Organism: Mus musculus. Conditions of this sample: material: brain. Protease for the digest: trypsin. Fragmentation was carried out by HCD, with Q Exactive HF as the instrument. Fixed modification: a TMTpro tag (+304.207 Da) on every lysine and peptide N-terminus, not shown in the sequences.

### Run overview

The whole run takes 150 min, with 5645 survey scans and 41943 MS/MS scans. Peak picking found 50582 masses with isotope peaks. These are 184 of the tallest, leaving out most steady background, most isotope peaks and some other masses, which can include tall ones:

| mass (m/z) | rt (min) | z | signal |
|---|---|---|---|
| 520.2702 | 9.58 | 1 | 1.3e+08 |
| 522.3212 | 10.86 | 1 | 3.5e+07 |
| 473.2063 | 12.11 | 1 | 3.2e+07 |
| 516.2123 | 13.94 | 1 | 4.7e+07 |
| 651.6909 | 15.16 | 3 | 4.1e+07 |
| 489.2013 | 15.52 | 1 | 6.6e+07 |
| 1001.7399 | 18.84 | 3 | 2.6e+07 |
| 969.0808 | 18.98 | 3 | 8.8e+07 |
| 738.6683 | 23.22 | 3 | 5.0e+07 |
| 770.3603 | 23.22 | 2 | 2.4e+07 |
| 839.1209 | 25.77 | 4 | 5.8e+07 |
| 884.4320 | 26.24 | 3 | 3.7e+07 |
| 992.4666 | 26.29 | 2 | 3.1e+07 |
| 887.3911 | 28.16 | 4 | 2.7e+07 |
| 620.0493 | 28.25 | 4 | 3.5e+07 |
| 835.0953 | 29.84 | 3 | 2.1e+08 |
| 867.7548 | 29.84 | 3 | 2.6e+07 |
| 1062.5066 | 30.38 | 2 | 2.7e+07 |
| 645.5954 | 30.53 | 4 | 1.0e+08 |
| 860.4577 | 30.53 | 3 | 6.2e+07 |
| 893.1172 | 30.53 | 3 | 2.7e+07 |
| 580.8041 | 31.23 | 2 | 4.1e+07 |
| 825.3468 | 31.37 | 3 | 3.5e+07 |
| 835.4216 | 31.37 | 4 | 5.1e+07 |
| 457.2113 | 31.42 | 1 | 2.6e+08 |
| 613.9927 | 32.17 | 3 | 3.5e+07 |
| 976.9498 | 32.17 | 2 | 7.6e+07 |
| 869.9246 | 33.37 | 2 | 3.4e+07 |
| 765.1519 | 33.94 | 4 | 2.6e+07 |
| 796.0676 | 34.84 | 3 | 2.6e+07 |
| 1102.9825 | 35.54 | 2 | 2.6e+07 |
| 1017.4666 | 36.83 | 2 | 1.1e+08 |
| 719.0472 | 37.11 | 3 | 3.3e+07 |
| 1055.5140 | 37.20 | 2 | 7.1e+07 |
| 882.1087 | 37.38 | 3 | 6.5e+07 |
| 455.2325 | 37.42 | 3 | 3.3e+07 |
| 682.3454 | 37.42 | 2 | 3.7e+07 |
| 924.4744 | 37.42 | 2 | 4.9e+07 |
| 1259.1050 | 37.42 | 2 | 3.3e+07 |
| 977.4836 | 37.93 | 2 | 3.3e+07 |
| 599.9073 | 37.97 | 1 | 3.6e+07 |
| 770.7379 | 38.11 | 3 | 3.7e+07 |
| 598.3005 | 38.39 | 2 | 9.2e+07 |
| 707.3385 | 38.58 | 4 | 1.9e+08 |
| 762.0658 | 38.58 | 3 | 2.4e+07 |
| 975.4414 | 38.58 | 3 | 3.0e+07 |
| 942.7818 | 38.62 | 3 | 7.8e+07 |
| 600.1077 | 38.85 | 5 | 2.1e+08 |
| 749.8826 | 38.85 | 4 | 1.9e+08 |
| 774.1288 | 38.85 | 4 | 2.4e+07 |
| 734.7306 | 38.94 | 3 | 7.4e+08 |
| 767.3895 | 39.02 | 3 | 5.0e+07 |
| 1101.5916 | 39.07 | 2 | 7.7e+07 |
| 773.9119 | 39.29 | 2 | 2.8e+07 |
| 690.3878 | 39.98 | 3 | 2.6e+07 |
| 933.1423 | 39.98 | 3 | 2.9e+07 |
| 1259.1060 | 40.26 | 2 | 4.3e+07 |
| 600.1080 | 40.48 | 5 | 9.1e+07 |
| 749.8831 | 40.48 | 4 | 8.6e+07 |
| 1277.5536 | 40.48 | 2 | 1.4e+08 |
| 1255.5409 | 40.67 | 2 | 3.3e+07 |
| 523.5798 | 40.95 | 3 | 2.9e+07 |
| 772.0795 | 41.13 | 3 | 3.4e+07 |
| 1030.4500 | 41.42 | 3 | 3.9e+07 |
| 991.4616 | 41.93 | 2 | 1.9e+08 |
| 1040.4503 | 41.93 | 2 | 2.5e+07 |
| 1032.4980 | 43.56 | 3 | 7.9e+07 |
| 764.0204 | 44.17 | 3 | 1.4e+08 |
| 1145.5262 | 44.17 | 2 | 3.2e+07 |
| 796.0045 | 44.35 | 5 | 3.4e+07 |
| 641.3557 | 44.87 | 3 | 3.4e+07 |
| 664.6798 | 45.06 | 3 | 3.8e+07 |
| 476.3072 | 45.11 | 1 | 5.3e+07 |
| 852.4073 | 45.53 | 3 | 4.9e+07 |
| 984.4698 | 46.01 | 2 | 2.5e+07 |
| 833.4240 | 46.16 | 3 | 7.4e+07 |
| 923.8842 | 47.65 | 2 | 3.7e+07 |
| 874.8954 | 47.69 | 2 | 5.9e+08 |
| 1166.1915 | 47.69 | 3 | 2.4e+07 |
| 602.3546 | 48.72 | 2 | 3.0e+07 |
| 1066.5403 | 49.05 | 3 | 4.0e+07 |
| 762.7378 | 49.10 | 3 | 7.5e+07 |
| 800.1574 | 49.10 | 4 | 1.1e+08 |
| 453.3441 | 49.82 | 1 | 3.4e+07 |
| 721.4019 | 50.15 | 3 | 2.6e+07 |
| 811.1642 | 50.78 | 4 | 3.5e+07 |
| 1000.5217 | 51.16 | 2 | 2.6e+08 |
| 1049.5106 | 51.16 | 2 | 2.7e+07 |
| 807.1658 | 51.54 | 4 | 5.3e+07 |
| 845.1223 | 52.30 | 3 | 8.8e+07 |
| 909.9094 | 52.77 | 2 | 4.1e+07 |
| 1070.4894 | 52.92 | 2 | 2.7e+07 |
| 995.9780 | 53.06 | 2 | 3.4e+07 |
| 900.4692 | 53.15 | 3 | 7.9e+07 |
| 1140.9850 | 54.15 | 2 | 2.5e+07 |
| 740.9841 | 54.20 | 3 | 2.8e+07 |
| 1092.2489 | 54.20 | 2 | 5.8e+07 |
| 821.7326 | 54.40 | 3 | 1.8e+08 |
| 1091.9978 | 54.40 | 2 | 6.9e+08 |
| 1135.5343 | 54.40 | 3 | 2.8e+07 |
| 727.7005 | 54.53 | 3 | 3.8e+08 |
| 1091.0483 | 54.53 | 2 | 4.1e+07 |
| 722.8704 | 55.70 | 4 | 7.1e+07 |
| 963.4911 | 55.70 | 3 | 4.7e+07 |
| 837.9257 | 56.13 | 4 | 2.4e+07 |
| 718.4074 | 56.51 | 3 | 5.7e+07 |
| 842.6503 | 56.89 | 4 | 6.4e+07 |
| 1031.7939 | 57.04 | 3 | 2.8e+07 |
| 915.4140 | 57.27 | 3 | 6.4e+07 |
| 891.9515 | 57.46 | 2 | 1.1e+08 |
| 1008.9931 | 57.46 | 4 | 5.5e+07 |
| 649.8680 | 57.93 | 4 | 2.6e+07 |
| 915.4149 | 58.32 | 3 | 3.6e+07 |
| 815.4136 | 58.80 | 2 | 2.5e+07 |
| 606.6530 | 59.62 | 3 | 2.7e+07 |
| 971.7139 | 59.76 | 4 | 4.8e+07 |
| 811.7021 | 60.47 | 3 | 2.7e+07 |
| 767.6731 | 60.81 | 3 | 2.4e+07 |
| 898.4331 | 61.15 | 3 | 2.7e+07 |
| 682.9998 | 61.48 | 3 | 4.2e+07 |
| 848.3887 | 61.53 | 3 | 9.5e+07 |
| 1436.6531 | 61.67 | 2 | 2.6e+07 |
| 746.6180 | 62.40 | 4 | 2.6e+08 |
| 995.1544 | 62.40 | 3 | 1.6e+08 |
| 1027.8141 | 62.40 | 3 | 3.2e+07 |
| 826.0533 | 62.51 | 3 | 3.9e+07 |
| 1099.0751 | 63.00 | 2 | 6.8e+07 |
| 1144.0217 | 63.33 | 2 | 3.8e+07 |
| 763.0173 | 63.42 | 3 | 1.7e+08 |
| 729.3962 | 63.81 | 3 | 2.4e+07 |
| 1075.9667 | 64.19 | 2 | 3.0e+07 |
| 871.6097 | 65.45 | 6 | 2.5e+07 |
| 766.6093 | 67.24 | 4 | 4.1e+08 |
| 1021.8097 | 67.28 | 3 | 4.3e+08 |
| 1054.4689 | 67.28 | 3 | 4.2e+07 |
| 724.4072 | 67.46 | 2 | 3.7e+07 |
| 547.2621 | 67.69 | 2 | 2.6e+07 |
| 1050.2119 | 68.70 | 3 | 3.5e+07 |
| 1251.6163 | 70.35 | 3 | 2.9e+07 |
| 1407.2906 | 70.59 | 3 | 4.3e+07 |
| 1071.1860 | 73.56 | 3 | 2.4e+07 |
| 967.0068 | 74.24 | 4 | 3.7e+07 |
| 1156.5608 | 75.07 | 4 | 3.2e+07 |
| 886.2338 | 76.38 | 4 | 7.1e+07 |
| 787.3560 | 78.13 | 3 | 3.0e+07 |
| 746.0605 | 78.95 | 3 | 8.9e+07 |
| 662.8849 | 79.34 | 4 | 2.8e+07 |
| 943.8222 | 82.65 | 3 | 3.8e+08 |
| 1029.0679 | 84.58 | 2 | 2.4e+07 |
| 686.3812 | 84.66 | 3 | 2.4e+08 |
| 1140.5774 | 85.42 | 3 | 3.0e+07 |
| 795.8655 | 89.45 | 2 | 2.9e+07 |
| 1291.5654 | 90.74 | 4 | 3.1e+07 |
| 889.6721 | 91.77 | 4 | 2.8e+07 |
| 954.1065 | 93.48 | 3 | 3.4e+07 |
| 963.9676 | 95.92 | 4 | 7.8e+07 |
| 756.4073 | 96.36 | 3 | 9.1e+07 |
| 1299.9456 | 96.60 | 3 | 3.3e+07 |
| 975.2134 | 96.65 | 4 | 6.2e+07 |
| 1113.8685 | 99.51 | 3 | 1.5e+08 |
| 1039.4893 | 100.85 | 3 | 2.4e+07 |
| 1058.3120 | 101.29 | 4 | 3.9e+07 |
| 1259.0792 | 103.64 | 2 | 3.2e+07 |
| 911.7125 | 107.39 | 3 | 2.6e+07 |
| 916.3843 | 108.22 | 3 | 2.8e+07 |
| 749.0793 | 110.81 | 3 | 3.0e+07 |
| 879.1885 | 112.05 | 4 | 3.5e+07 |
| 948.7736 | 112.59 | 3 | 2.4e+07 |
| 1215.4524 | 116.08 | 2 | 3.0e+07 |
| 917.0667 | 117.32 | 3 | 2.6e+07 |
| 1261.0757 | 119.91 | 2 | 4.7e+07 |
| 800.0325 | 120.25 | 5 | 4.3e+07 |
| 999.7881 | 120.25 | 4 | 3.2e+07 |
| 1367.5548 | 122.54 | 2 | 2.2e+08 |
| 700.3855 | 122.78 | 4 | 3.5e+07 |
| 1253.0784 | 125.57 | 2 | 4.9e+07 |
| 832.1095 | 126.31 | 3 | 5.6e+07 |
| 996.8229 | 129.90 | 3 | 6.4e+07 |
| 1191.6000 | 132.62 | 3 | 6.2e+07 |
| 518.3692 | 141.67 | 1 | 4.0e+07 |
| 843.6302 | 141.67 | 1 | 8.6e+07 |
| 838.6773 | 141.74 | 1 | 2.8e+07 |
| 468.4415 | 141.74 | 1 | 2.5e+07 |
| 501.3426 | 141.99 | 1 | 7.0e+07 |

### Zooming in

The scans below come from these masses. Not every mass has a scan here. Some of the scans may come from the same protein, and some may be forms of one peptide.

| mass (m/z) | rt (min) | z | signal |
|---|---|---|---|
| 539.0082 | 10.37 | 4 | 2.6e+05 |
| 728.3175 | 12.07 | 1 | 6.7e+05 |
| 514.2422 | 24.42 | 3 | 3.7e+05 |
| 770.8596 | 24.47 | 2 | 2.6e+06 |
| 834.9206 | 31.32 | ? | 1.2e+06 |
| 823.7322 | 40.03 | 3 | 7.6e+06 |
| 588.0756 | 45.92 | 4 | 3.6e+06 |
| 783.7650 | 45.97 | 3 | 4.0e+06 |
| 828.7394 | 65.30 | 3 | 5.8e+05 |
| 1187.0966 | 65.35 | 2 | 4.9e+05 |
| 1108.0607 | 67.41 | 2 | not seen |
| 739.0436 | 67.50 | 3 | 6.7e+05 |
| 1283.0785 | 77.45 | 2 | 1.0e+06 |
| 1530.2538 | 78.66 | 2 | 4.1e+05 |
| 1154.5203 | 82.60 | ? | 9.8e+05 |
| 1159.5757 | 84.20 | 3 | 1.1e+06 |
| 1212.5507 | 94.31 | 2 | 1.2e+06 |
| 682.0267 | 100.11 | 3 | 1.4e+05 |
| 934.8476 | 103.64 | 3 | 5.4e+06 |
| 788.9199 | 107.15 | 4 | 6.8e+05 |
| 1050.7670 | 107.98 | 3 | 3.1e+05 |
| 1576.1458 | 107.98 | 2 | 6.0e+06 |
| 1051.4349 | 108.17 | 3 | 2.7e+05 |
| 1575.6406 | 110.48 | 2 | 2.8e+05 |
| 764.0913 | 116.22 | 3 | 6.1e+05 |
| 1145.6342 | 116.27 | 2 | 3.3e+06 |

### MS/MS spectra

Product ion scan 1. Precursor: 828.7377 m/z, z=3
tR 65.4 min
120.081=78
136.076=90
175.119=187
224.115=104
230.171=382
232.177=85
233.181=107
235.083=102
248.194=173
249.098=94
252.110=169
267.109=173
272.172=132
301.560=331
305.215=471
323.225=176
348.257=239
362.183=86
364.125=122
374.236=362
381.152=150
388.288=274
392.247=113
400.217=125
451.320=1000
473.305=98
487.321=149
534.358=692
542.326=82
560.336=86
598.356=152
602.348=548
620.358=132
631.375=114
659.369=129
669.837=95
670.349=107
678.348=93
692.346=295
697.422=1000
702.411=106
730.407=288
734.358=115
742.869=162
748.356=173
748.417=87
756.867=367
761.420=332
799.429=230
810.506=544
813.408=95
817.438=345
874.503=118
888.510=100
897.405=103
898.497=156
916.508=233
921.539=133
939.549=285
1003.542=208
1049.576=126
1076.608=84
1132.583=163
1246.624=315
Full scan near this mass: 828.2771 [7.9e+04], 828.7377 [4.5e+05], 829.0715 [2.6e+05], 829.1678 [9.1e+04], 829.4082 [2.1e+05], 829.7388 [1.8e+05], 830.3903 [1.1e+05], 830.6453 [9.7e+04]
Candidates: {"S[Phospho]LDGASVSENHEIYM[Oxidation]K": "95%"}
Marked peaks:
immonium Y	136.076
intact tag	305.215
ENH internal	381.152
y1	451.320
b2-H3PO4	487.321
y2-CH4SO	534.358
y2	598.356
b3-H3PO4	602.348
b4-H3PO4	659.369
y8 2+	692.346
y3-CH4SO	697.422
b5-H3PO4	730.407
b12-H3PO4 2+	756.867
y3	761.420
y4-CH4SO	810.506
b13-H3PO4 2+	813.408
b6-H3PO4	817.438
y4	874.503
b6-H2O	897.405
b7-H3PO4	916.508
y5-CH4SO	939.549
y5	1003.542
y6-CH4SO	1076.608
b9-H3PO4	1132.583
b10-H3PO4	1246.624

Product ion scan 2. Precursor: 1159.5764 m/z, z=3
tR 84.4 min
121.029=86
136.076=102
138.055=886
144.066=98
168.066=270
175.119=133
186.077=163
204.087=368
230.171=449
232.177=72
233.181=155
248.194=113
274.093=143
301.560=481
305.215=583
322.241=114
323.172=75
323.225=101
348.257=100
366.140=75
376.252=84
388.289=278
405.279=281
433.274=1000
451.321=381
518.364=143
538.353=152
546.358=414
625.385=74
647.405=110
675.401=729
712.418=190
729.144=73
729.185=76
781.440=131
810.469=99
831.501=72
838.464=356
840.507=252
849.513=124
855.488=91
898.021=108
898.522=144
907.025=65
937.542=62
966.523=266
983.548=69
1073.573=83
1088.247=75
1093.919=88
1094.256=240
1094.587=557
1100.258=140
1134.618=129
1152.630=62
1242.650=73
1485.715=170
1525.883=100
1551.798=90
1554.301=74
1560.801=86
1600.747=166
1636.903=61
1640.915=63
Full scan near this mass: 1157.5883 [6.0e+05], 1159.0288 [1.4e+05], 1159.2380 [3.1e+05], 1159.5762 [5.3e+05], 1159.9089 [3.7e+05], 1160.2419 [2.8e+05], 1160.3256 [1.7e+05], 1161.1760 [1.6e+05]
Candidates: {"QLEYQQFEDDKLS[Phospho]QRS[Phospho]SSSK with an M+1 precursor": "95%"}
Marked peaks:
immonium Y	136.076
intact tag	305.215
a1	405.279
b1	433.274
y1	451.321
a2	518.364
y2	538.353
b2	546.358
y3	625.385
a3	647.405
b3	675.401
y4	712.418
y5-H3PO4	781.440
a4	810.469
b4	838.464
y6-H3PO4	937.542
b5	966.523
b12 2+	1073.573
b6	1094.587
b9	1485.715
b10	1600.747

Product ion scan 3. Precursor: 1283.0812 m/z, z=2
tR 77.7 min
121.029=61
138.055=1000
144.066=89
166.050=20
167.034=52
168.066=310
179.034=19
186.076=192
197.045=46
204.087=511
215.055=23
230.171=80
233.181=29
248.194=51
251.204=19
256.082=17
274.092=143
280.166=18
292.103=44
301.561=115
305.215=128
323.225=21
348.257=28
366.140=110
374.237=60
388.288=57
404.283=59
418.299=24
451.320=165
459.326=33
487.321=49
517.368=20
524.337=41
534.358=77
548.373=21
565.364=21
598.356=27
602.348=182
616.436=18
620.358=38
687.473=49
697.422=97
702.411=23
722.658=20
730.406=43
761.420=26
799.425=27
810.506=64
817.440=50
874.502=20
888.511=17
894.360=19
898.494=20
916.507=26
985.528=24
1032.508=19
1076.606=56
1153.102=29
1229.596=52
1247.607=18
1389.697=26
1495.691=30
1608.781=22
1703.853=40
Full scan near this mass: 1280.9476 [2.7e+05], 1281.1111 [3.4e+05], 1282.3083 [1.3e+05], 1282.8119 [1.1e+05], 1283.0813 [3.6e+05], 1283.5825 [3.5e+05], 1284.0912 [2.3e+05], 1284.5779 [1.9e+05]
Candidates: {"S[Phospho]LDGASVS[Phospho]ENHEIYM[Oxidation]K with an M+1 precursor": "90%"}
Marked peaks:
intact tag	305.215
y1	451.320
b2-H3PO4	487.321
y2-CH4SO	534.358
y2	598.356
b3-H3PO4	602.348
y3-CH4SO	697.422
b5-H3PO4	730.406
y3	761.420
y4-CH4SO	810.506
b6-H3PO4	817.440
y4	874.502
b7-H3PO4	916.507
y5-H2O	985.528
y6-CH4SO	1076.606

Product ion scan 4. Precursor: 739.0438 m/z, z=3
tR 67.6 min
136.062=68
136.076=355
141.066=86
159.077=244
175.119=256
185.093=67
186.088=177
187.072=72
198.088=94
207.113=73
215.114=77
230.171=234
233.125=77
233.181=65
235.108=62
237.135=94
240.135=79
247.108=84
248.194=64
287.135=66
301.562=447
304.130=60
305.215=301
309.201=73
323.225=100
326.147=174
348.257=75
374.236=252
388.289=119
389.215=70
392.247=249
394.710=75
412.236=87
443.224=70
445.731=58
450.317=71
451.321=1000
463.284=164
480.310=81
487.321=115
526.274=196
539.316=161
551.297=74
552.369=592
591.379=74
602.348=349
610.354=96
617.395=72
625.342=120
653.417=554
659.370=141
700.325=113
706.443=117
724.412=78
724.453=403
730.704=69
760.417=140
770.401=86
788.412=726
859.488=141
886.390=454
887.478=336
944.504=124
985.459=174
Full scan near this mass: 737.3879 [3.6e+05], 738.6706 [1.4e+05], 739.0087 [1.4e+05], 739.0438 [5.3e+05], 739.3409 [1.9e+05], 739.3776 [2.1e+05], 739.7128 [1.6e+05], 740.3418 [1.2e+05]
Candidates: {"S[Phospho]LDGEVGTGQYATTK": "99%"}
Marked peaks:
immonium Y	136.076
GT-H2O internal	141.066
GT internal	159.077
GQ internal	186.088
GE internal	187.072
YA-CO internal	207.113
YA internal	235.108
TGQ internal	287.135
intact tag	305.215
y1	451.321
b2-H3PO4	487.321
y2	552.369
b3-H3PO4	602.348
y3	653.417
b4-H3PO4	659.370
b3	700.325
y4-H2O	706.443
y4	724.453
b5-H3PO4	788.412
b5	886.390
b6-H3PO4	887.478
b7-H3PO4	944.504
b6	985.459

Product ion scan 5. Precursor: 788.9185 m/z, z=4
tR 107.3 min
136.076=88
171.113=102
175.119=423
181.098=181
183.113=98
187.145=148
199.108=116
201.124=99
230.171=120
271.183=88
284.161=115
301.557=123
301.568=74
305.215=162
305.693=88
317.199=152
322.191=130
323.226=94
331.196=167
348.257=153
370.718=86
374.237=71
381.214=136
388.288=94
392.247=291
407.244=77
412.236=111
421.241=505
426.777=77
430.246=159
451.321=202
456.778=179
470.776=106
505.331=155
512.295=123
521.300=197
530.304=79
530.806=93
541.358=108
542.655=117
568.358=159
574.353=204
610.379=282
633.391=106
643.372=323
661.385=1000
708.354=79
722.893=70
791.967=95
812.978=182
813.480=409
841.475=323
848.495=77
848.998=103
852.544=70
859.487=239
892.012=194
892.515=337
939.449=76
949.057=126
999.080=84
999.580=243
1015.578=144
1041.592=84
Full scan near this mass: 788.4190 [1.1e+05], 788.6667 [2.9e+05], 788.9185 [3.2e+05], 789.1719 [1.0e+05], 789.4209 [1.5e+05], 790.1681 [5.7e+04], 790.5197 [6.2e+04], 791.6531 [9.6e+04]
Candidates: not identified

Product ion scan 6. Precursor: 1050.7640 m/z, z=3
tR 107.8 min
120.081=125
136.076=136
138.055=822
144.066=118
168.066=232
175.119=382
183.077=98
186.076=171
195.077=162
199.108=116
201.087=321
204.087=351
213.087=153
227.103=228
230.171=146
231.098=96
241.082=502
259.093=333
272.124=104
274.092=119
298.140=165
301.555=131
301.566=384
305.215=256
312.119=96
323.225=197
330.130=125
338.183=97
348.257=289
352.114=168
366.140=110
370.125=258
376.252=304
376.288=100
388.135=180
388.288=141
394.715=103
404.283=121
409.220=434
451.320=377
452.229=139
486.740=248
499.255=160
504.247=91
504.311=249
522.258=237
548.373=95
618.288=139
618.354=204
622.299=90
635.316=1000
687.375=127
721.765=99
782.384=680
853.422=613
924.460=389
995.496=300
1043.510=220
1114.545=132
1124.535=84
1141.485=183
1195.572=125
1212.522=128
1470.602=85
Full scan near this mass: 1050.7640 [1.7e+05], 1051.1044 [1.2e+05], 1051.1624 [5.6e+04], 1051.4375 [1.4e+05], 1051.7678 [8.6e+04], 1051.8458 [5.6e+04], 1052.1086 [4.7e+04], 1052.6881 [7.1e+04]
Candidates: {"AQNS[Phospho]TDS[Phospho]AAEEEEEAEAAAFPEAYR": "80%", "AQNST[Phospho]DS[Phospho]AAEEEEEAEAAAFPEAYR": "15%"}
Positional isomers that this scan does not fully resolve.
Marked peaks (best match):
immonium F	120.081
immonium Y	136.076
y1	175.119
AE-H2O internal	183.077
PE-CO internal	199.108
AE internal	201.087
PE internal	227.103
EE-CO internal	231.098
EE-H2O internal	241.082
EE internal	259.093
AAE internal	272.124
PEA internal	298.140
intact tag	305.215
AEE-H2O internal	312.119
AEE internal	330.130
y2	338.183
a1	348.257
EEE-H2O internal	370.125
b1	376.252
EEE internal	388.135
y3	409.220
b2	504.311
y5-NH3	618.288
b3	618.354
y5	635.316
b4-H3PO4	687.375
y6	782.384
y7	853.422
y8	924.460
y9	995.496
y10	1124.535
b8-H3PO4	1141.485
y11	1195.572
b9-H3PO4	1212.522
b11-H3PO4	1470.602

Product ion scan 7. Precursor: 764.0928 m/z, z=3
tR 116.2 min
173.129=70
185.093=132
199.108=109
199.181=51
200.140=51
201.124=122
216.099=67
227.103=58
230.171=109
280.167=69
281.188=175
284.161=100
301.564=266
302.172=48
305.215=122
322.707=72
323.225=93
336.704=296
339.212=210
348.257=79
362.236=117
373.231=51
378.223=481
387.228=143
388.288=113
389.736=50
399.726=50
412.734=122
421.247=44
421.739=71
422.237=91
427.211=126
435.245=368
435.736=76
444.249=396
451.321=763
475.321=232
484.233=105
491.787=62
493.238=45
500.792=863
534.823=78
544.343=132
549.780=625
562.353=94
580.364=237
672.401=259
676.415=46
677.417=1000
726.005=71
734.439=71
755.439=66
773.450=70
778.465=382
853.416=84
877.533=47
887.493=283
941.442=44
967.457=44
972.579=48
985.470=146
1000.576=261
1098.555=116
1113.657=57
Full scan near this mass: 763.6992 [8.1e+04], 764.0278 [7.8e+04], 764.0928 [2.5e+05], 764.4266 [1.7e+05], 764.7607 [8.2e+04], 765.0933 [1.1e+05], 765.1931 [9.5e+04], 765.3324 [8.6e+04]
Candidates: {"GIS[Phospho]QTNLITTVTPEK": "99%"}
Marked peaks:
TV-CO internal	173.129
TP internal	199.108
TV internal	201.124
TN internal	216.099
PE internal	227.103
TTV-H2O internal	284.161
TTV internal	302.172
intact tag	305.215
y3 2+	339.212
b1	362.236
y4 2+	389.736
y1	451.321
b2	475.321
b3-H3PO4	544.343
y2-H2O	562.353
y2	580.364
b4-H3PO4	672.401
y3	677.417
b5-H3PO4	773.450
y4	778.465
b5-H2O	853.416
y5	877.533
b6-H3PO4	887.493
b6-H2O	967.457
b6	985.470
b7-H3PO4	1000.576
b7	1098.555
b8-H3PO4	1113.657

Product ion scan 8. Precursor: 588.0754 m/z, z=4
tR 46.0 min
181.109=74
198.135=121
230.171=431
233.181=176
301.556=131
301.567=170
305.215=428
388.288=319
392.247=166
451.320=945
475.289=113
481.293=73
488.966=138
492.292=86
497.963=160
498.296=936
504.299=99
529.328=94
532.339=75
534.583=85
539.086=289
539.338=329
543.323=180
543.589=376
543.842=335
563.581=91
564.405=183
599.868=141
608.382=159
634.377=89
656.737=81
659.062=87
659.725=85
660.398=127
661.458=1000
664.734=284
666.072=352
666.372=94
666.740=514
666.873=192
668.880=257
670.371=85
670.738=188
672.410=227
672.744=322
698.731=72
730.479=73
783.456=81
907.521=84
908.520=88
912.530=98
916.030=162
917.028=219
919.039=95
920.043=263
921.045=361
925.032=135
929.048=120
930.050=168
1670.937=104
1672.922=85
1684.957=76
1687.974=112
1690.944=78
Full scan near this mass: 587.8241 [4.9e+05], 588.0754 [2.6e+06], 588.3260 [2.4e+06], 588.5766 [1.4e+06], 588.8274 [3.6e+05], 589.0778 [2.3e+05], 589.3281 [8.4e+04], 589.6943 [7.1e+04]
Candidates: {"SSSSKLS[Phospho]RS[Phospho]PLK": "90%"}
Marked peaks:
intact tag	305.215
b1	392.247
y1	451.320
b5 2+	543.323
p-H3PO4 4+	563.581
y2	564.405
b6 2+	599.868
b7-H3PO4 2+	634.377
y3	661.458
y4-H3PO4	730.479

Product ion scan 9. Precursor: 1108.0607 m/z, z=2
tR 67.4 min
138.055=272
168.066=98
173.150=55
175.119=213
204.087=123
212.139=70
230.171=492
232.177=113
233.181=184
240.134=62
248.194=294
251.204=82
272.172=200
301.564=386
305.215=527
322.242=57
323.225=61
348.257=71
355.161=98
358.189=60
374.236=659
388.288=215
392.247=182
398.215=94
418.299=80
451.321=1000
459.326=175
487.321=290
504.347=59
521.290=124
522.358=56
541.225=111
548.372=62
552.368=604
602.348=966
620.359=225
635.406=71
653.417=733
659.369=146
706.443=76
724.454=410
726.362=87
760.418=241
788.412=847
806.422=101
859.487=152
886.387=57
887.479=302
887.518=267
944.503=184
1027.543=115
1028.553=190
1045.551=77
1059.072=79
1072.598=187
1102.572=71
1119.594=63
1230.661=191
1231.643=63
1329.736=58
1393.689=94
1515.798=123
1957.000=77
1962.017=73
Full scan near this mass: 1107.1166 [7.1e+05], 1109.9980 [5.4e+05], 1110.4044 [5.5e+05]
Same neutral mass as scan 4, in a different charge state and at about the same time. Shared peaks include that scan's b5, y1, y2, y3 and y4.
Candidates: {"S[Phospho]LDGEVGTGQYATTK": "99%"}
Marked peaks:
intact tag	305.215
y1	451.321
b2-H3PO4	487.321
y2	552.368
b3-H3PO4	602.348
y3-H2O	635.406
y3	653.417
b4-H3PO4	659.369
y4-H2O	706.443
y4	724.454
b5-H3PO4	788.412
b5	886.387
b6-H3PO4	887.479
y5	887.518
b7-H3PO4	944.503
b8-H3PO4	1045.551
p-H3PO4 2+	1059.072
y7	1072.598
b9-H3PO4	1102.572
y9	1230.661
y10	1329.736
b11-H3PO4	1393.689
y12	1515.798

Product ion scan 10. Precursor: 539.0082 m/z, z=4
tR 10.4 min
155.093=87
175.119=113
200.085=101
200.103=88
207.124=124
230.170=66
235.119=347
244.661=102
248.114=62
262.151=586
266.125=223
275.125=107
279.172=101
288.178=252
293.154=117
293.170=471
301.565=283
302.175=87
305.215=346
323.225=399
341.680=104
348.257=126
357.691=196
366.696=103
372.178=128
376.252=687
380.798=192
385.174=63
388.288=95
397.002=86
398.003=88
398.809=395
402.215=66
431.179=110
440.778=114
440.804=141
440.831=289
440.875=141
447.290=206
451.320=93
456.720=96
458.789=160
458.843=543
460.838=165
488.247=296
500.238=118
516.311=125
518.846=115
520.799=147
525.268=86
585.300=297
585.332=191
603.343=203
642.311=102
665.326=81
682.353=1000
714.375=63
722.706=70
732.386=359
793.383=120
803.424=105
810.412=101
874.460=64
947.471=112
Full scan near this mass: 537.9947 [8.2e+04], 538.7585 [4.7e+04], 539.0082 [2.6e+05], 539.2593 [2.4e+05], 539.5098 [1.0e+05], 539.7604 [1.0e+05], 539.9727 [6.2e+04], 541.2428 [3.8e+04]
Candidates: {"AAS[Phospho]SEAAPHHQPPPESR": "70%", "AASS[Phospho]EAAPHHQPPPESR": "25%"}
Positional isomers that this scan does not fully resolve.
Marked peaks (best match):
y1	175.119
y2	262.151
y5 2+	293.154
intact tag	305.215
y6 2+	341.680
a1	348.257
PHH internal	372.178
b1	376.252
b2	447.290
y4	488.247
PHHQ internal	500.238
b3-H3PO4	516.311
y5	585.300
b4-H3PO4	603.343
y6-NH3	665.326
y6	682.353
b5-H3PO4	732.386
y7-NH3	793.383
b6-H3PO4	803.424
y7	810.412
b7-H3PO4	874.460
y8	947.471

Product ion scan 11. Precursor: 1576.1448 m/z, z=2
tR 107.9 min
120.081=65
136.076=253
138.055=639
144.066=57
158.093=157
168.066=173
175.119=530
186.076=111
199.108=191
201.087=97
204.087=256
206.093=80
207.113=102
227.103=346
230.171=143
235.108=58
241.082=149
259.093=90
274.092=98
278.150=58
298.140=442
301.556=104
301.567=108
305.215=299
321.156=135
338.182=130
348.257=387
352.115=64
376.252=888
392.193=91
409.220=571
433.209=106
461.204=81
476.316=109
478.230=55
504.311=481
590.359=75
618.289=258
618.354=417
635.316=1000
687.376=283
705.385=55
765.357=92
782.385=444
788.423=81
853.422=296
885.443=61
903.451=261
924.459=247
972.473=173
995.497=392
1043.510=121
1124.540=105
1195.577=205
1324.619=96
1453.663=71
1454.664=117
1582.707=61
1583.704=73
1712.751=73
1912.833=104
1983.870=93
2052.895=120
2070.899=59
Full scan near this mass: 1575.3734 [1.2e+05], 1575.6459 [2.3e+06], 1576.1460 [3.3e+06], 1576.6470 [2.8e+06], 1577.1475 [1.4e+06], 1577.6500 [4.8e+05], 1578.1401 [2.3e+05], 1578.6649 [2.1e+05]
Candidates: {"AQNST[Phospho]DS[Phospho]AAEEEEEAEAAAFPEAYR with an M+1 precursor": "90%", "AQNS[Phospho]TDS[Phospho]AAEEEEEAEAAAFPEAYR with an M+1 precursor": "5%"}
Positional isomers that this scan does not fully resolve.
Marked peaks (best match):
immonium F	120.081
immonium Y	136.076
y1-NH3	158.093
y1	175.119
PE-CO internal	199.108
AE internal	201.087
AY-CO internal	207.113
PE internal	227.103
AY internal	235.108
EE-H2O internal	241.082
EE internal	259.093
PEA internal	298.140
intact tag	305.215
y2-NH3	321.156
y2	338.182
a1	348.257
b1	376.252
y3-NH3	392.193
y3	409.220
PEAY internal	461.204
a2	476.316
b2	504.311
a3	590.359
y5-NH3	618.289
b3	618.354
y5	635.316
b4-H2O	687.376
b4	705.385
y6-NH3	765.357
y6	782.385
b5-H3PO4	788.423
y7	853.422
b6-H3PO4	903.451
y8	924.459
y9	995.497
y10	1124.540
y11	1195.577
y12	1324.619
y13	1453.663
y13 isotope	1454.664
y14	1582.707
y14 isotope	1583.704

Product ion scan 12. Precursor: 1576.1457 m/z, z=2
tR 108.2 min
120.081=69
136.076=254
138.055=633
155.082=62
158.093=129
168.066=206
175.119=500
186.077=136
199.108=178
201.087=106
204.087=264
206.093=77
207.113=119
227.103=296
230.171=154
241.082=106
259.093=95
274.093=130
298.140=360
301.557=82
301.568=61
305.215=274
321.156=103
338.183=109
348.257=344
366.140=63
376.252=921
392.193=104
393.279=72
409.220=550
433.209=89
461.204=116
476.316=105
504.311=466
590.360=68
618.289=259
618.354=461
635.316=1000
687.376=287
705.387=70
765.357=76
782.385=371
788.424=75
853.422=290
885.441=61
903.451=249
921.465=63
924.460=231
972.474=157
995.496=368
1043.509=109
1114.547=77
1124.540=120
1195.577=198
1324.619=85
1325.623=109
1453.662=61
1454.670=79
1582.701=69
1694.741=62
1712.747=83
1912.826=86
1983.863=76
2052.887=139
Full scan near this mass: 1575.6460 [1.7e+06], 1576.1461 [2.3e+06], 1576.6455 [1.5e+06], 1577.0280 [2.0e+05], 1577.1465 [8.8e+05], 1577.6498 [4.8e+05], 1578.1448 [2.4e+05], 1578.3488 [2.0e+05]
Candidates: {"AQNST[Phospho]DS[Phospho]AAEEEEEAEAAAFPEAYR with an M+1 precursor": "90%", "AQNS[Phospho]TDS[Phospho]AAEEEEEAEAAAFPEAYR with an M+1 precursor": "5%"}
Positional isomers that this scan does not fully resolve.
Marked peaks (best match):
immonium F	120.081
immonium Y	136.076
y1-NH3	158.093
y1	175.119
PE-CO internal	199.108
AE internal	201.087
PE internal	227.103
EE-H2O internal	241.082
EE internal	259.093
PEA internal	298.140
intact tag	305.215
y2-NH3	321.156
y2	338.183
a1	348.257
b1	376.252
y3-NH3	392.193
y3	409.220
PEAY internal	461.204
a2	476.316
b2	504.311
a3	590.360
y5-NH3	618.289
b3	618.354
y5	635.316
b4-H2O	687.376
b4	705.387
y6-NH3	765.357
y6	782.385
b5-H3PO4	788.424
y7	853.422
b6-H3PO4	903.451
y8	924.460
y9	995.496
y10	1124.540
y11	1195.577
y12	1324.619
y12 isotope	1325.623
y13	1453.662
y13 isotope	1454.670
y14	1582.701

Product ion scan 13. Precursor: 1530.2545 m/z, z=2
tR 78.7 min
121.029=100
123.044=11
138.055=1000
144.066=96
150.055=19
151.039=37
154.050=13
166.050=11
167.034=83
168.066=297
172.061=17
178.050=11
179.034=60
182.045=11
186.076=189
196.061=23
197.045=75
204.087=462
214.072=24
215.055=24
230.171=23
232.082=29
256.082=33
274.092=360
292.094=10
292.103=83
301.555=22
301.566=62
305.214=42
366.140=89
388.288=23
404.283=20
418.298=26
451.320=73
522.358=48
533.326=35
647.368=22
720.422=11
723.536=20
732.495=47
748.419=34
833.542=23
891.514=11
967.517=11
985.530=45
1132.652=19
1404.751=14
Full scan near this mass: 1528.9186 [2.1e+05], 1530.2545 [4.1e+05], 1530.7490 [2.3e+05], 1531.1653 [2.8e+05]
Candidates: {"LDNTPAS[Phospho]PPRS[Phospho]PTEPSDTPIAK": "45%", "LDNTPAS[Phospho]PPRSPT[Phospho]EPSDTPIAK": "20%", "LDNTPASPPRS[Phospho]PT[Phospho]EPSDTPIAK": "10%"}
Positional isomers that this scan does not fully resolve.
Marked peaks (best match):
intact tag	305.214
b1	418.298
y1	451.320
y2	522.358
b2	533.326
b3	647.368
a4	720.422
y4	732.495
b4	748.419
y5	833.542
b7-H3PO4	985.530
y8	1132.652

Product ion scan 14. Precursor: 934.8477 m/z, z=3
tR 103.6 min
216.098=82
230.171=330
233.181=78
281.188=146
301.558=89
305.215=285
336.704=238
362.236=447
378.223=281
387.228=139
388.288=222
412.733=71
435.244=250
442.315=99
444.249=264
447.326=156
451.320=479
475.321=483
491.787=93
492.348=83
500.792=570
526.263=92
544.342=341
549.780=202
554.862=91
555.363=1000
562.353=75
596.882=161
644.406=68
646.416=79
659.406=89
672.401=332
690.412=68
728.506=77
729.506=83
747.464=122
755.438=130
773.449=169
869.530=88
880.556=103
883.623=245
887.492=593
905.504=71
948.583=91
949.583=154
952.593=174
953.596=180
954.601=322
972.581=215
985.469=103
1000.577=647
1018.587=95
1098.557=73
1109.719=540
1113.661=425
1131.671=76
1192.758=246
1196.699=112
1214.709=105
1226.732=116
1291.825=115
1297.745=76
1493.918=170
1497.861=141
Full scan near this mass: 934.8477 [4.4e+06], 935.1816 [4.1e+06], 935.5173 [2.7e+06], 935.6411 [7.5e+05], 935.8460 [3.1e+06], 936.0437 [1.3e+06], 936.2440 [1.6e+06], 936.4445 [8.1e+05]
Relative to scan 7, this peptide measures about 512.26 Da heavier. Shared peaks include scan 7's b1, b2, b6, b7 and y1.
Candidates: {"GISQT[Phospho]NLITTVT[Phospho]PEKK": "99%"}
Marked peaks:
SQ internal	216.098
intact tag	305.215
b1	362.236
y2 2+	442.315
a2	447.326
y1	451.320
b2	475.321
b3-H2O	544.342
y4 2+	555.363
b3	562.353
y5-H3PO4 2+	596.882
y6-H3PO4 2+	646.416
PEK internal	659.406
b4-H2O	672.401
b4	690.412
y8-H3PO4 2+	747.464
b5-H3PO4	773.449
y2	883.623
b6-H3PO4	887.492
b6	985.469
b7-H3PO4	1000.577
b7	1098.557
y4	1109.719
b8-H3PO4	1113.661
y5-H3PO4	1192.758
b9-H3PO4	1214.709
y6-H3PO4	1291.825
y8-H3PO4	1493.918

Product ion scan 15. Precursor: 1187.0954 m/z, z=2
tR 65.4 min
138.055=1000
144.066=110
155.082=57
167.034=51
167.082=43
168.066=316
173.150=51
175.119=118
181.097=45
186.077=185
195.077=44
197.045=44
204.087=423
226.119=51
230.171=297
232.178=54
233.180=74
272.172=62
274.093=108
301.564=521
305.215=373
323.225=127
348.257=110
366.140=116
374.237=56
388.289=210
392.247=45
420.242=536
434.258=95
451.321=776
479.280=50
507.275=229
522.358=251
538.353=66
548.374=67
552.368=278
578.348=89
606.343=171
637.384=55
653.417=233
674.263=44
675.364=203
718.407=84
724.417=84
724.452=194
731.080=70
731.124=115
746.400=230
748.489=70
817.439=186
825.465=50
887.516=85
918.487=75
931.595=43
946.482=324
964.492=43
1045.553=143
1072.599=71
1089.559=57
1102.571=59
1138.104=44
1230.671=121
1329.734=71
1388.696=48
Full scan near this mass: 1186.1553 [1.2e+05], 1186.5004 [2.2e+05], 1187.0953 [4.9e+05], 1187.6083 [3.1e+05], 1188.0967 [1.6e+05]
Candidates: {"DSVS[Phospho]AAEVGTGQYATTK": "99%"}
Marked peaks:
intact tag	305.215
a1	392.247
b1	420.242
y1	451.321
a2	479.280
b2	507.275
y2	552.368
a3	578.348
b3	606.343
y3	653.417
b4-H3PO4	675.364
y4	724.452
b5-H3PO4	746.400
b6-H3PO4	817.439
y5	887.516
b7-H3PO4	946.482
b8-H3PO4	1045.553
y7	1072.599
b9-H3PO4	1102.571
p-H3PO4 2+	1138.104
y9	1230.671
y10	1329.734
b12-H3PO4	1388.696

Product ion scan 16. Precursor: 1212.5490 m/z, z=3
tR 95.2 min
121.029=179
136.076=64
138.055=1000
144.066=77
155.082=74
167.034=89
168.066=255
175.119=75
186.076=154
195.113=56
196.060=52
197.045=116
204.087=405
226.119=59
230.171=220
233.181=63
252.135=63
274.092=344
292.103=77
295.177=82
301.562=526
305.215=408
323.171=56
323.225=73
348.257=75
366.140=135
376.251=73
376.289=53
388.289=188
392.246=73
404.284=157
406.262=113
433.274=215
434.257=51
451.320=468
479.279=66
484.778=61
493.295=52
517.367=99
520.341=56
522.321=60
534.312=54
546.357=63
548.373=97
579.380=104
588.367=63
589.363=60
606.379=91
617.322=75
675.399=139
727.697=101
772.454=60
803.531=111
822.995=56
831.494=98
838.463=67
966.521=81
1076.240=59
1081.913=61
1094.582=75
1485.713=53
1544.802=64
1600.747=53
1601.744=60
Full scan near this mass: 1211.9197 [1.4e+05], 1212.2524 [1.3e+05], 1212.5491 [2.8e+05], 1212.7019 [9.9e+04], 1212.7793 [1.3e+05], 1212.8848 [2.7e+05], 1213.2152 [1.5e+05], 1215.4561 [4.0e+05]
Candidates: {"QLEYQQFEDDKLS[Phospho]QRS[Phospho]SS[Phospho]S[Phospho]K": "25%", "QLEYQQFEDDKLS[Phospho]QRS[Phospho]S[Phospho]SS[Phospho]K": "25%", "QLEYQQFEDDKLS[Phospho]QRSS[Phospho]S[Phospho]S[Phospho]K": "20%", "QLEYQQFEDDKLSQRS[Phospho]S[Phospho]S[Phospho]S[Phospho]K": "20%"}
Positional isomers that this scan does not fully resolve.
Marked peaks (best match):
immonium Y	136.076
intact tag	305.215
b1	433.274
y1	451.320
y2-H3PO4	520.341
b2	546.357
b3	675.399
b4	838.463
b5	966.521
b6	1094.582
b9	1485.713
b10	1600.747
b10 isotope	1601.744

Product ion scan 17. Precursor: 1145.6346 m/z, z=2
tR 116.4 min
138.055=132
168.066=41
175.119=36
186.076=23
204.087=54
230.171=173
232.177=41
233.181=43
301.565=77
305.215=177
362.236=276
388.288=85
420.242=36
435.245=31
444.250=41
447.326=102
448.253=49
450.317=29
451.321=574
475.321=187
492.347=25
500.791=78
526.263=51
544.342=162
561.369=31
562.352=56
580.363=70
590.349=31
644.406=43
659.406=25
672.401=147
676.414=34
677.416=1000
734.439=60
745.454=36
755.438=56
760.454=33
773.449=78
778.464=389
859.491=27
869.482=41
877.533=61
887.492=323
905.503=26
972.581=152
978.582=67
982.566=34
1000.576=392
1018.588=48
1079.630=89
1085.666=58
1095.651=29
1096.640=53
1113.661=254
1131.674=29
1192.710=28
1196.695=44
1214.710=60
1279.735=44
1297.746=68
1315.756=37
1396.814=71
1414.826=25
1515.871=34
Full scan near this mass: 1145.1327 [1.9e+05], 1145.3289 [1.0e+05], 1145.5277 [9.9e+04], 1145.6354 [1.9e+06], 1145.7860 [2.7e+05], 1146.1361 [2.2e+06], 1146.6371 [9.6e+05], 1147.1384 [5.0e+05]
The same neutral mass as scan 7, in a different charge state and at about the same time. Shared peaks include that scan's b1, b2, y1, y2, y3, y4 and y5.
Candidates: {"GIS[Phospho]QTNLITTVTPEK": "75%", "GISQT[Phospho]NLITTVTPEK": "20%"}
Positional isomers that this scan does not fully resolve.
Marked peaks (best match):
intact tag	305.215
b1	362.236
a2	447.326
y1	451.321
b2	475.321
b3-H3PO4	544.342
y2-H2O	562.352
y2	580.363
y3-H2O	659.406
b4-H3PO4	672.401
y3	677.416
y4-H2O	760.454
b5-H3PO4	773.449
y4	778.464
y13-H3PO4 2+	859.491
y5	877.533
b6-H3PO4	887.492
y6	978.582
b7-H3PO4	1000.576
y7	1079.630
p-H3PO4 2+	1096.640
b8-H3PO4	1113.661
y8	1192.710
b9-H3PO4	1214.710
b10-H3PO4	1315.756
b11-H3PO4	1414.826
b12-H3PO4	1515.871

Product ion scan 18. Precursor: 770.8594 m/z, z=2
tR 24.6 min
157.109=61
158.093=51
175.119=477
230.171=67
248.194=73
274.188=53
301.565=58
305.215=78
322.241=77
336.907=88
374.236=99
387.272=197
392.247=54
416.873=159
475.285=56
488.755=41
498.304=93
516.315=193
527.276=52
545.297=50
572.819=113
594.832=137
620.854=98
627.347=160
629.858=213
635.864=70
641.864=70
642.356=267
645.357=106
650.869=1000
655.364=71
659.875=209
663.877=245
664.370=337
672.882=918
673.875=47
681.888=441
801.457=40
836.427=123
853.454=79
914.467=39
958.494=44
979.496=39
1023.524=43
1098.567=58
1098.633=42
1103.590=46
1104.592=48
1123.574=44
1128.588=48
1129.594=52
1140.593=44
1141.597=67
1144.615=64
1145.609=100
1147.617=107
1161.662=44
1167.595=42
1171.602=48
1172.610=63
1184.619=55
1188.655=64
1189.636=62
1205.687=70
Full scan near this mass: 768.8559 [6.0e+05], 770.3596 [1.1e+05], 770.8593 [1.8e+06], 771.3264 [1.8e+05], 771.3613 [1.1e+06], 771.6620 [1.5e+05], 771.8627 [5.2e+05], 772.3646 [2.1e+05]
Candidates: {"ST[Phospho]S[Phospho]REELVR": "85%", "S[Phospho]TS[Phospho]REELVR": "10%"}
Positional isomers that this scan does not fully resolve.
Marked peaks (best match):
y1-H2O	157.109
y1-NH3	158.093
y1	175.119
y2	274.188
intact tag	305.215
y3	387.272
b1	392.247
b2-H3PO4	475.285
y4-H2O	498.304
y4	516.315
y5-H2O	627.347
y5	645.357
y6	801.457

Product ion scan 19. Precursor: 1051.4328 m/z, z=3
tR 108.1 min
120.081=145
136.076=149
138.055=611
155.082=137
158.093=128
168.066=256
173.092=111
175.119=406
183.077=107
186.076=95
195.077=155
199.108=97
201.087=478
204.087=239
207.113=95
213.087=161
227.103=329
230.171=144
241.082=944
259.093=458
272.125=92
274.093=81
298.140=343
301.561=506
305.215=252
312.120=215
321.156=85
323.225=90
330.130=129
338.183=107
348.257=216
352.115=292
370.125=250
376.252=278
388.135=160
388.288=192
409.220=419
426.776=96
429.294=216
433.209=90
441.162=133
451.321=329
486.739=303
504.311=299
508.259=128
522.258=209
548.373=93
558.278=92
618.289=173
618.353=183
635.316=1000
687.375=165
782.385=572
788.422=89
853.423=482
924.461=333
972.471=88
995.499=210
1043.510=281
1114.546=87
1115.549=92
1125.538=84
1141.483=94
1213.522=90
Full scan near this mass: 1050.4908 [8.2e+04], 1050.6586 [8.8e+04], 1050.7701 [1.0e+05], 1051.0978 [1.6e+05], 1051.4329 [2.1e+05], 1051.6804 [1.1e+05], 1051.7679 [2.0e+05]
Candidates: {"AQNS[Phospho]TDS[Phospho]AAEEEEEAEAAAFPEAYR with an M+2 precursor": "70%", "AQNST[Phospho]DS[Phospho]AAEEEEEAEAAAFPEAYR with an M+2 precursor": "20%", "AQNS[Phospho]T[Phospho]DSAAEEEEEAEAAAFPEAYR with an M+2 precursor": "5%"}
Positional isomers that this scan does not fully resolve.
Marked peaks (best match):
immonium F	120.081
immonium Y	136.076
y1-NH3	158.093
y1	175.119
AAE internal	272.125
PEA internal	298.140
intact tag	305.215
AEE-H2O internal	312.120
y2-NH3	321.156
AEE internal	330.130
y2	338.183
a1	348.257
EEE-H2O internal	370.125
b1	376.252
EEE internal	388.135
y3	409.220
b2	504.311
y5-NH3	618.289
b3	618.353
y5	635.316
b4-H3PO4	687.375
y6	782.385
b5-H3PO4	788.422
y7	853.423
y8	924.461
y9	995.499
b8-H3PO4	1141.483

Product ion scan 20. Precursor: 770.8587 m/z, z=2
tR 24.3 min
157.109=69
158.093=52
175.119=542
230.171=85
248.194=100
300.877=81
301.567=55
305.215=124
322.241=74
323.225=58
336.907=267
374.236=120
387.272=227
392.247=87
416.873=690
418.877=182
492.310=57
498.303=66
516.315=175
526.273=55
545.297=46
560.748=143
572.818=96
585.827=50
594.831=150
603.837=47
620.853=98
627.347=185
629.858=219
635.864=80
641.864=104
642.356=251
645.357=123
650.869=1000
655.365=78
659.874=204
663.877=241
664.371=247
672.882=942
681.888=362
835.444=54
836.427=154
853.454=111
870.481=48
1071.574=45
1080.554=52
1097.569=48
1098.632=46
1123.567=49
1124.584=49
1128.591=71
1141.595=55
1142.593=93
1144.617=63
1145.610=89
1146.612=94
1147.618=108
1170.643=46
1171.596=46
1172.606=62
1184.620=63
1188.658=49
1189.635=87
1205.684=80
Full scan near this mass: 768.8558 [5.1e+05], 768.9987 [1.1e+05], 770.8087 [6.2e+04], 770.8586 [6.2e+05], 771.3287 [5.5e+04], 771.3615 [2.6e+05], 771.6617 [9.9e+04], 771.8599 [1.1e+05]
The same precursor as scan 18 and at about the same time. Shared peaks include scan 18's b1, y1, y3, y4 and y5.
Candidates: {"ST[Phospho]S[Phospho]REELVR": "75%", "S[Phospho]TS[Phospho]REELVR": "20%"}
Positional isomers that this scan does not fully resolve.
Marked peaks (best match):
y1-H2O	157.109
y1-NH3	158.093
y1	175.119
intact tag	305.215
y3	387.272
b1	392.247
y4-H2O	498.303
y4	516.315
y5-H2O	627.347
y5	645.357
y7-H3PO4	870.481

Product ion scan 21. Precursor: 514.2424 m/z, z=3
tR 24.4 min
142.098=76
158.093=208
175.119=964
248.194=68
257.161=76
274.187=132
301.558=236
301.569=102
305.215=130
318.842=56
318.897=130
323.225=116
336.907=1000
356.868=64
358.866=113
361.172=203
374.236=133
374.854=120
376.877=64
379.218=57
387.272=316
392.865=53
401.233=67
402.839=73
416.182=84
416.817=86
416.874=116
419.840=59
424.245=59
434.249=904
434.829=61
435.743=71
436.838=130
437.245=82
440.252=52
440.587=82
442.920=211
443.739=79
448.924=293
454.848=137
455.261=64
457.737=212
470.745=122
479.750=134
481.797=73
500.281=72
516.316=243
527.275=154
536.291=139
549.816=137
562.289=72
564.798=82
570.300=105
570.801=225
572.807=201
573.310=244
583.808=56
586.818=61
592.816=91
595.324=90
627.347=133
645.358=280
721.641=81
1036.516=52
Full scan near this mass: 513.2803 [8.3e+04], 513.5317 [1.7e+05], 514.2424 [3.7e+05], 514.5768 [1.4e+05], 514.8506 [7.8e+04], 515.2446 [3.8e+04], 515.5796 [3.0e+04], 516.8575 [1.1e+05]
Same neutral mass as scan 18, at another charge and at about the same time. A modification may sit on another residue here, which would move the fragments between the two sites. Recurring here: scan 18's y1, y2, y3, y4 and y5.
Candidates: {"S[Phospho]TS[Phospho]REELVR": "60%", "ST[Phospho]S[Phospho]REELVR": "25%", "S[Phospho]T[Phospho]SREELVR": "10%"}
Positional isomers that this scan does not fully resolve.
Marked peaks (best match):
y1-NH3	158.093
y1	175.119
y2-NH3	257.161
y2	274.187
intact tag	305.215
y3	387.272
y6 2+	401.233
y7-H3PO4 2+	435.743
y4	516.316
y5-H2O	627.347
y5	645.358

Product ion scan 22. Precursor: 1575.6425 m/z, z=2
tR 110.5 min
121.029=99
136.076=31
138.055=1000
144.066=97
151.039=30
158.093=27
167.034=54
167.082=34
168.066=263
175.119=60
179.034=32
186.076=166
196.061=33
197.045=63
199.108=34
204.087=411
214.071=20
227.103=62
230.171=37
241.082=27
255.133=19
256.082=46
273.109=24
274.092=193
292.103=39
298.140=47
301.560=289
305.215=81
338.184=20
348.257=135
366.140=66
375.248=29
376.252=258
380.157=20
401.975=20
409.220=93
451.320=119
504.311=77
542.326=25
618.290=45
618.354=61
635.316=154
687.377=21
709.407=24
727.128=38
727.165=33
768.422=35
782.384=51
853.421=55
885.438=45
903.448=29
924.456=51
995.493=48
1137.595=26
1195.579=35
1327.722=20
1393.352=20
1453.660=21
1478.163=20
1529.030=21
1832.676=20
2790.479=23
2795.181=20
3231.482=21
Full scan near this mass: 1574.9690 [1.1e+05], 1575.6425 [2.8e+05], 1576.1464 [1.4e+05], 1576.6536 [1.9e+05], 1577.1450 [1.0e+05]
Candidates: {"AQNS[Phospho]TDS[Phospho]AAEEEEEAEAAAFPEAYR": "70%", "AQNST[Phospho]DS[Phospho]AAEEEEEAEAAAFPEAYR": "25%"}
Positional isomers that this scan does not fully resolve.
Marked peaks (best match):
immonium Y	136.076
y1-NH3	158.093
y1	175.119
PEA internal	298.140
intact tag	305.215
y2	338.184
a1	348.257
b1	376.252
y3	409.220
b2	504.311
y5-NH3	618.290
b3	618.354
y5	635.316
b4-H3PO4	687.377
y6	782.384
y7	853.421
b6-H3PO4	903.448
y8	924.456
y9	995.493
y11	1195.579
y13	1453.660

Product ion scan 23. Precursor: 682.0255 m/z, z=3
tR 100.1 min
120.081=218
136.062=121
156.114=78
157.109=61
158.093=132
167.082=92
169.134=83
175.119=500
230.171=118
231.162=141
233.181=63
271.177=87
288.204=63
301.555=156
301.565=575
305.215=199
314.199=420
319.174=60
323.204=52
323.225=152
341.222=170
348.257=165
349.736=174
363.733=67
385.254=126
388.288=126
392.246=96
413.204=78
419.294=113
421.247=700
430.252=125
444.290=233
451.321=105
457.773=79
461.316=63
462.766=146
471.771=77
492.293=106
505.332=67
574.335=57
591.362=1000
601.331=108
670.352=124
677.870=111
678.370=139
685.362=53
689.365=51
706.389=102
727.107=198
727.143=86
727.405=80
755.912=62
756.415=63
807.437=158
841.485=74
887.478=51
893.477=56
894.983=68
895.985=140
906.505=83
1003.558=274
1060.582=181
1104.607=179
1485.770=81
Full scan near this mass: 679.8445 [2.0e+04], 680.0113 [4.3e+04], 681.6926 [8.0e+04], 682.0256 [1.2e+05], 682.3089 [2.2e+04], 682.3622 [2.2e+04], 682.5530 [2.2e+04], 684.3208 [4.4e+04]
Candidates: {"RPS[Phospho]VDTPVTDVGFLR with an M+1 precursor": "99%"}
Marked peaks:
immonium F	120.081
y1-H2O	157.109
y1-NH3	158.093
y1	175.119
b1 2+	231.162
y2-NH3	271.177
y2	288.204
intact tag	305.215
b3-H3PO4 2+	314.199
b4-H3PO4 2+	363.733
VDTP internal	413.204
b5-H3PO4 2+	421.247
b1	461.316
b6-H3PO4 2+	471.771
y4	492.293
y5-NH3	574.335
y5	591.362
b10-H3PO4 2+	677.870
b10-H3PO4 2+ isotope	678.370
y6-NH3	689.365
y6	706.389
b11-H3PO4 2+	727.405
b12-H3PO4 2+	755.912
b12-H3PO4 2+ isotope	756.415
y7	807.437
b5-H3PO4	841.485
y8	906.505
y9	1003.558
y10	1104.607

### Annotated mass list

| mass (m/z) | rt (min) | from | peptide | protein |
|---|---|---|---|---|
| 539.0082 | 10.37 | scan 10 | AAS[Phospho]SEAAPHHQPPPESR (site uncertain) | Speg |
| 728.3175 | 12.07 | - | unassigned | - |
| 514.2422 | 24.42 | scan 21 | S[Phospho]TS[Phospho]REELVR (site uncertain) | Speg |
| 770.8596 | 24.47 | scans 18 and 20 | ST[Phospho]S[Phospho]REELVR (site uncertain) | Speg |
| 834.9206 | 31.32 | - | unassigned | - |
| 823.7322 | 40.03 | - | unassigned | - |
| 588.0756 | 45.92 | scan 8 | SSSSKLS[Phospho]RS[Phospho]PLK | Epb41l3 |
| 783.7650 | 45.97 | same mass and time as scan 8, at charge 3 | SSSSKLS[Phospho]RS[Phospho]PLK | Epb41l3 |
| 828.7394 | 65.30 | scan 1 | S[Phospho]LDGASVSENHEIYM[Oxidation]K | Epb41l3 |
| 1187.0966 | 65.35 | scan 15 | DSVS[Phospho]AAEVGTGQYATTK | Epb41l3 |
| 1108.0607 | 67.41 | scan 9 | S[Phospho]LDGEVGTGQYATTK | a variant or close relative of Epb41l3 |
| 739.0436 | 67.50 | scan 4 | S[Phospho]LDGEVGTGQYATTK | a variant or close relative of Epb41l3 |
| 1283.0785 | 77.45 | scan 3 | S[Phospho]LDGASVS[Phospho]ENHEIYM[Oxidation]K with an M+1 precursor | Epb41l3 |
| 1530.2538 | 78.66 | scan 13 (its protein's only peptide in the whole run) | LDNTPAS[Phospho]PPRS[Phospho]PTEPSDTPIAK (only a guess) | Tacc2, if the peptide is right (rests on one peptide) |
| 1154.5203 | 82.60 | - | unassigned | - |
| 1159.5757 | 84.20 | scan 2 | QLEYQQFEDDKLS[Phospho]QRS[Phospho]SSSK with an M+1 precursor | Epb41l3 |
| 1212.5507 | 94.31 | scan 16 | QLEYQQFEDDKLS[Phospho]QRS[Phospho]SS[Phospho]S[Phospho]K (site uncertain) | Epb41l3 |
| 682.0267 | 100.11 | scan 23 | RPS[Phospho]VDTPVTDVGFLR with an M+1 precursor | Begain |
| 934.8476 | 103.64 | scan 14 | GISQT[Phospho]NLITTVT[Phospho]PEKK | Epb41l3 |
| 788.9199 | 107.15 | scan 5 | unassigned | - |
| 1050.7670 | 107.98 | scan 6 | AQNS[Phospho]TDS[Phospho]AAEEEEEAEAAAFPEAYR (site uncertain) | Begain |
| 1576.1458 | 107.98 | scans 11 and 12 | AQNST[Phospho]DS[Phospho]AAEEEEEAEAAAFPEAYR with an M+1 precursor (site uncertain) | Begain |
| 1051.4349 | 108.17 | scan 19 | AQNS[Phospho]TDS[Phospho]AAEEEEEAEAAAFPEAYR with an M+2 precursor (site uncertain) | Begain |
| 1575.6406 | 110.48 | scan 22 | AQNS[Phospho]TDS[Phospho]AAEEEEEAEAAAFPEAYR (site uncertain) | Begain |
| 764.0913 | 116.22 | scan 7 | GIS[Phospho]QTNLITTVTPEK | Epb41l3 |
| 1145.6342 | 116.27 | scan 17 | GIS[Phospho]QTNLITTVTPEK (site uncertain) | Epb41l3 |

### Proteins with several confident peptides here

- Scans 1, 2, 3, 4, 7, 8, 9, 14, 15, 16 and 17: 7 peptides of Band 4.1-like protein 3 (Epb41l3, Q9WV92) or of its close relatives.
- Scans 6, 11, 12, 19, 22 and 23: 2 peptides of Brain-enriched guanylate kinase-associated protein (Begain, Q68EF6). These scans cover residues 244-283 of its 600 residues.
- Scans 10, 18, 20 and 21: 2 peptides of Striated muscle-specific serine/threonine-protein kinase (Speg, Q62407). These scans cover residues 509-517 and 2112-2128 of its 3262 residues.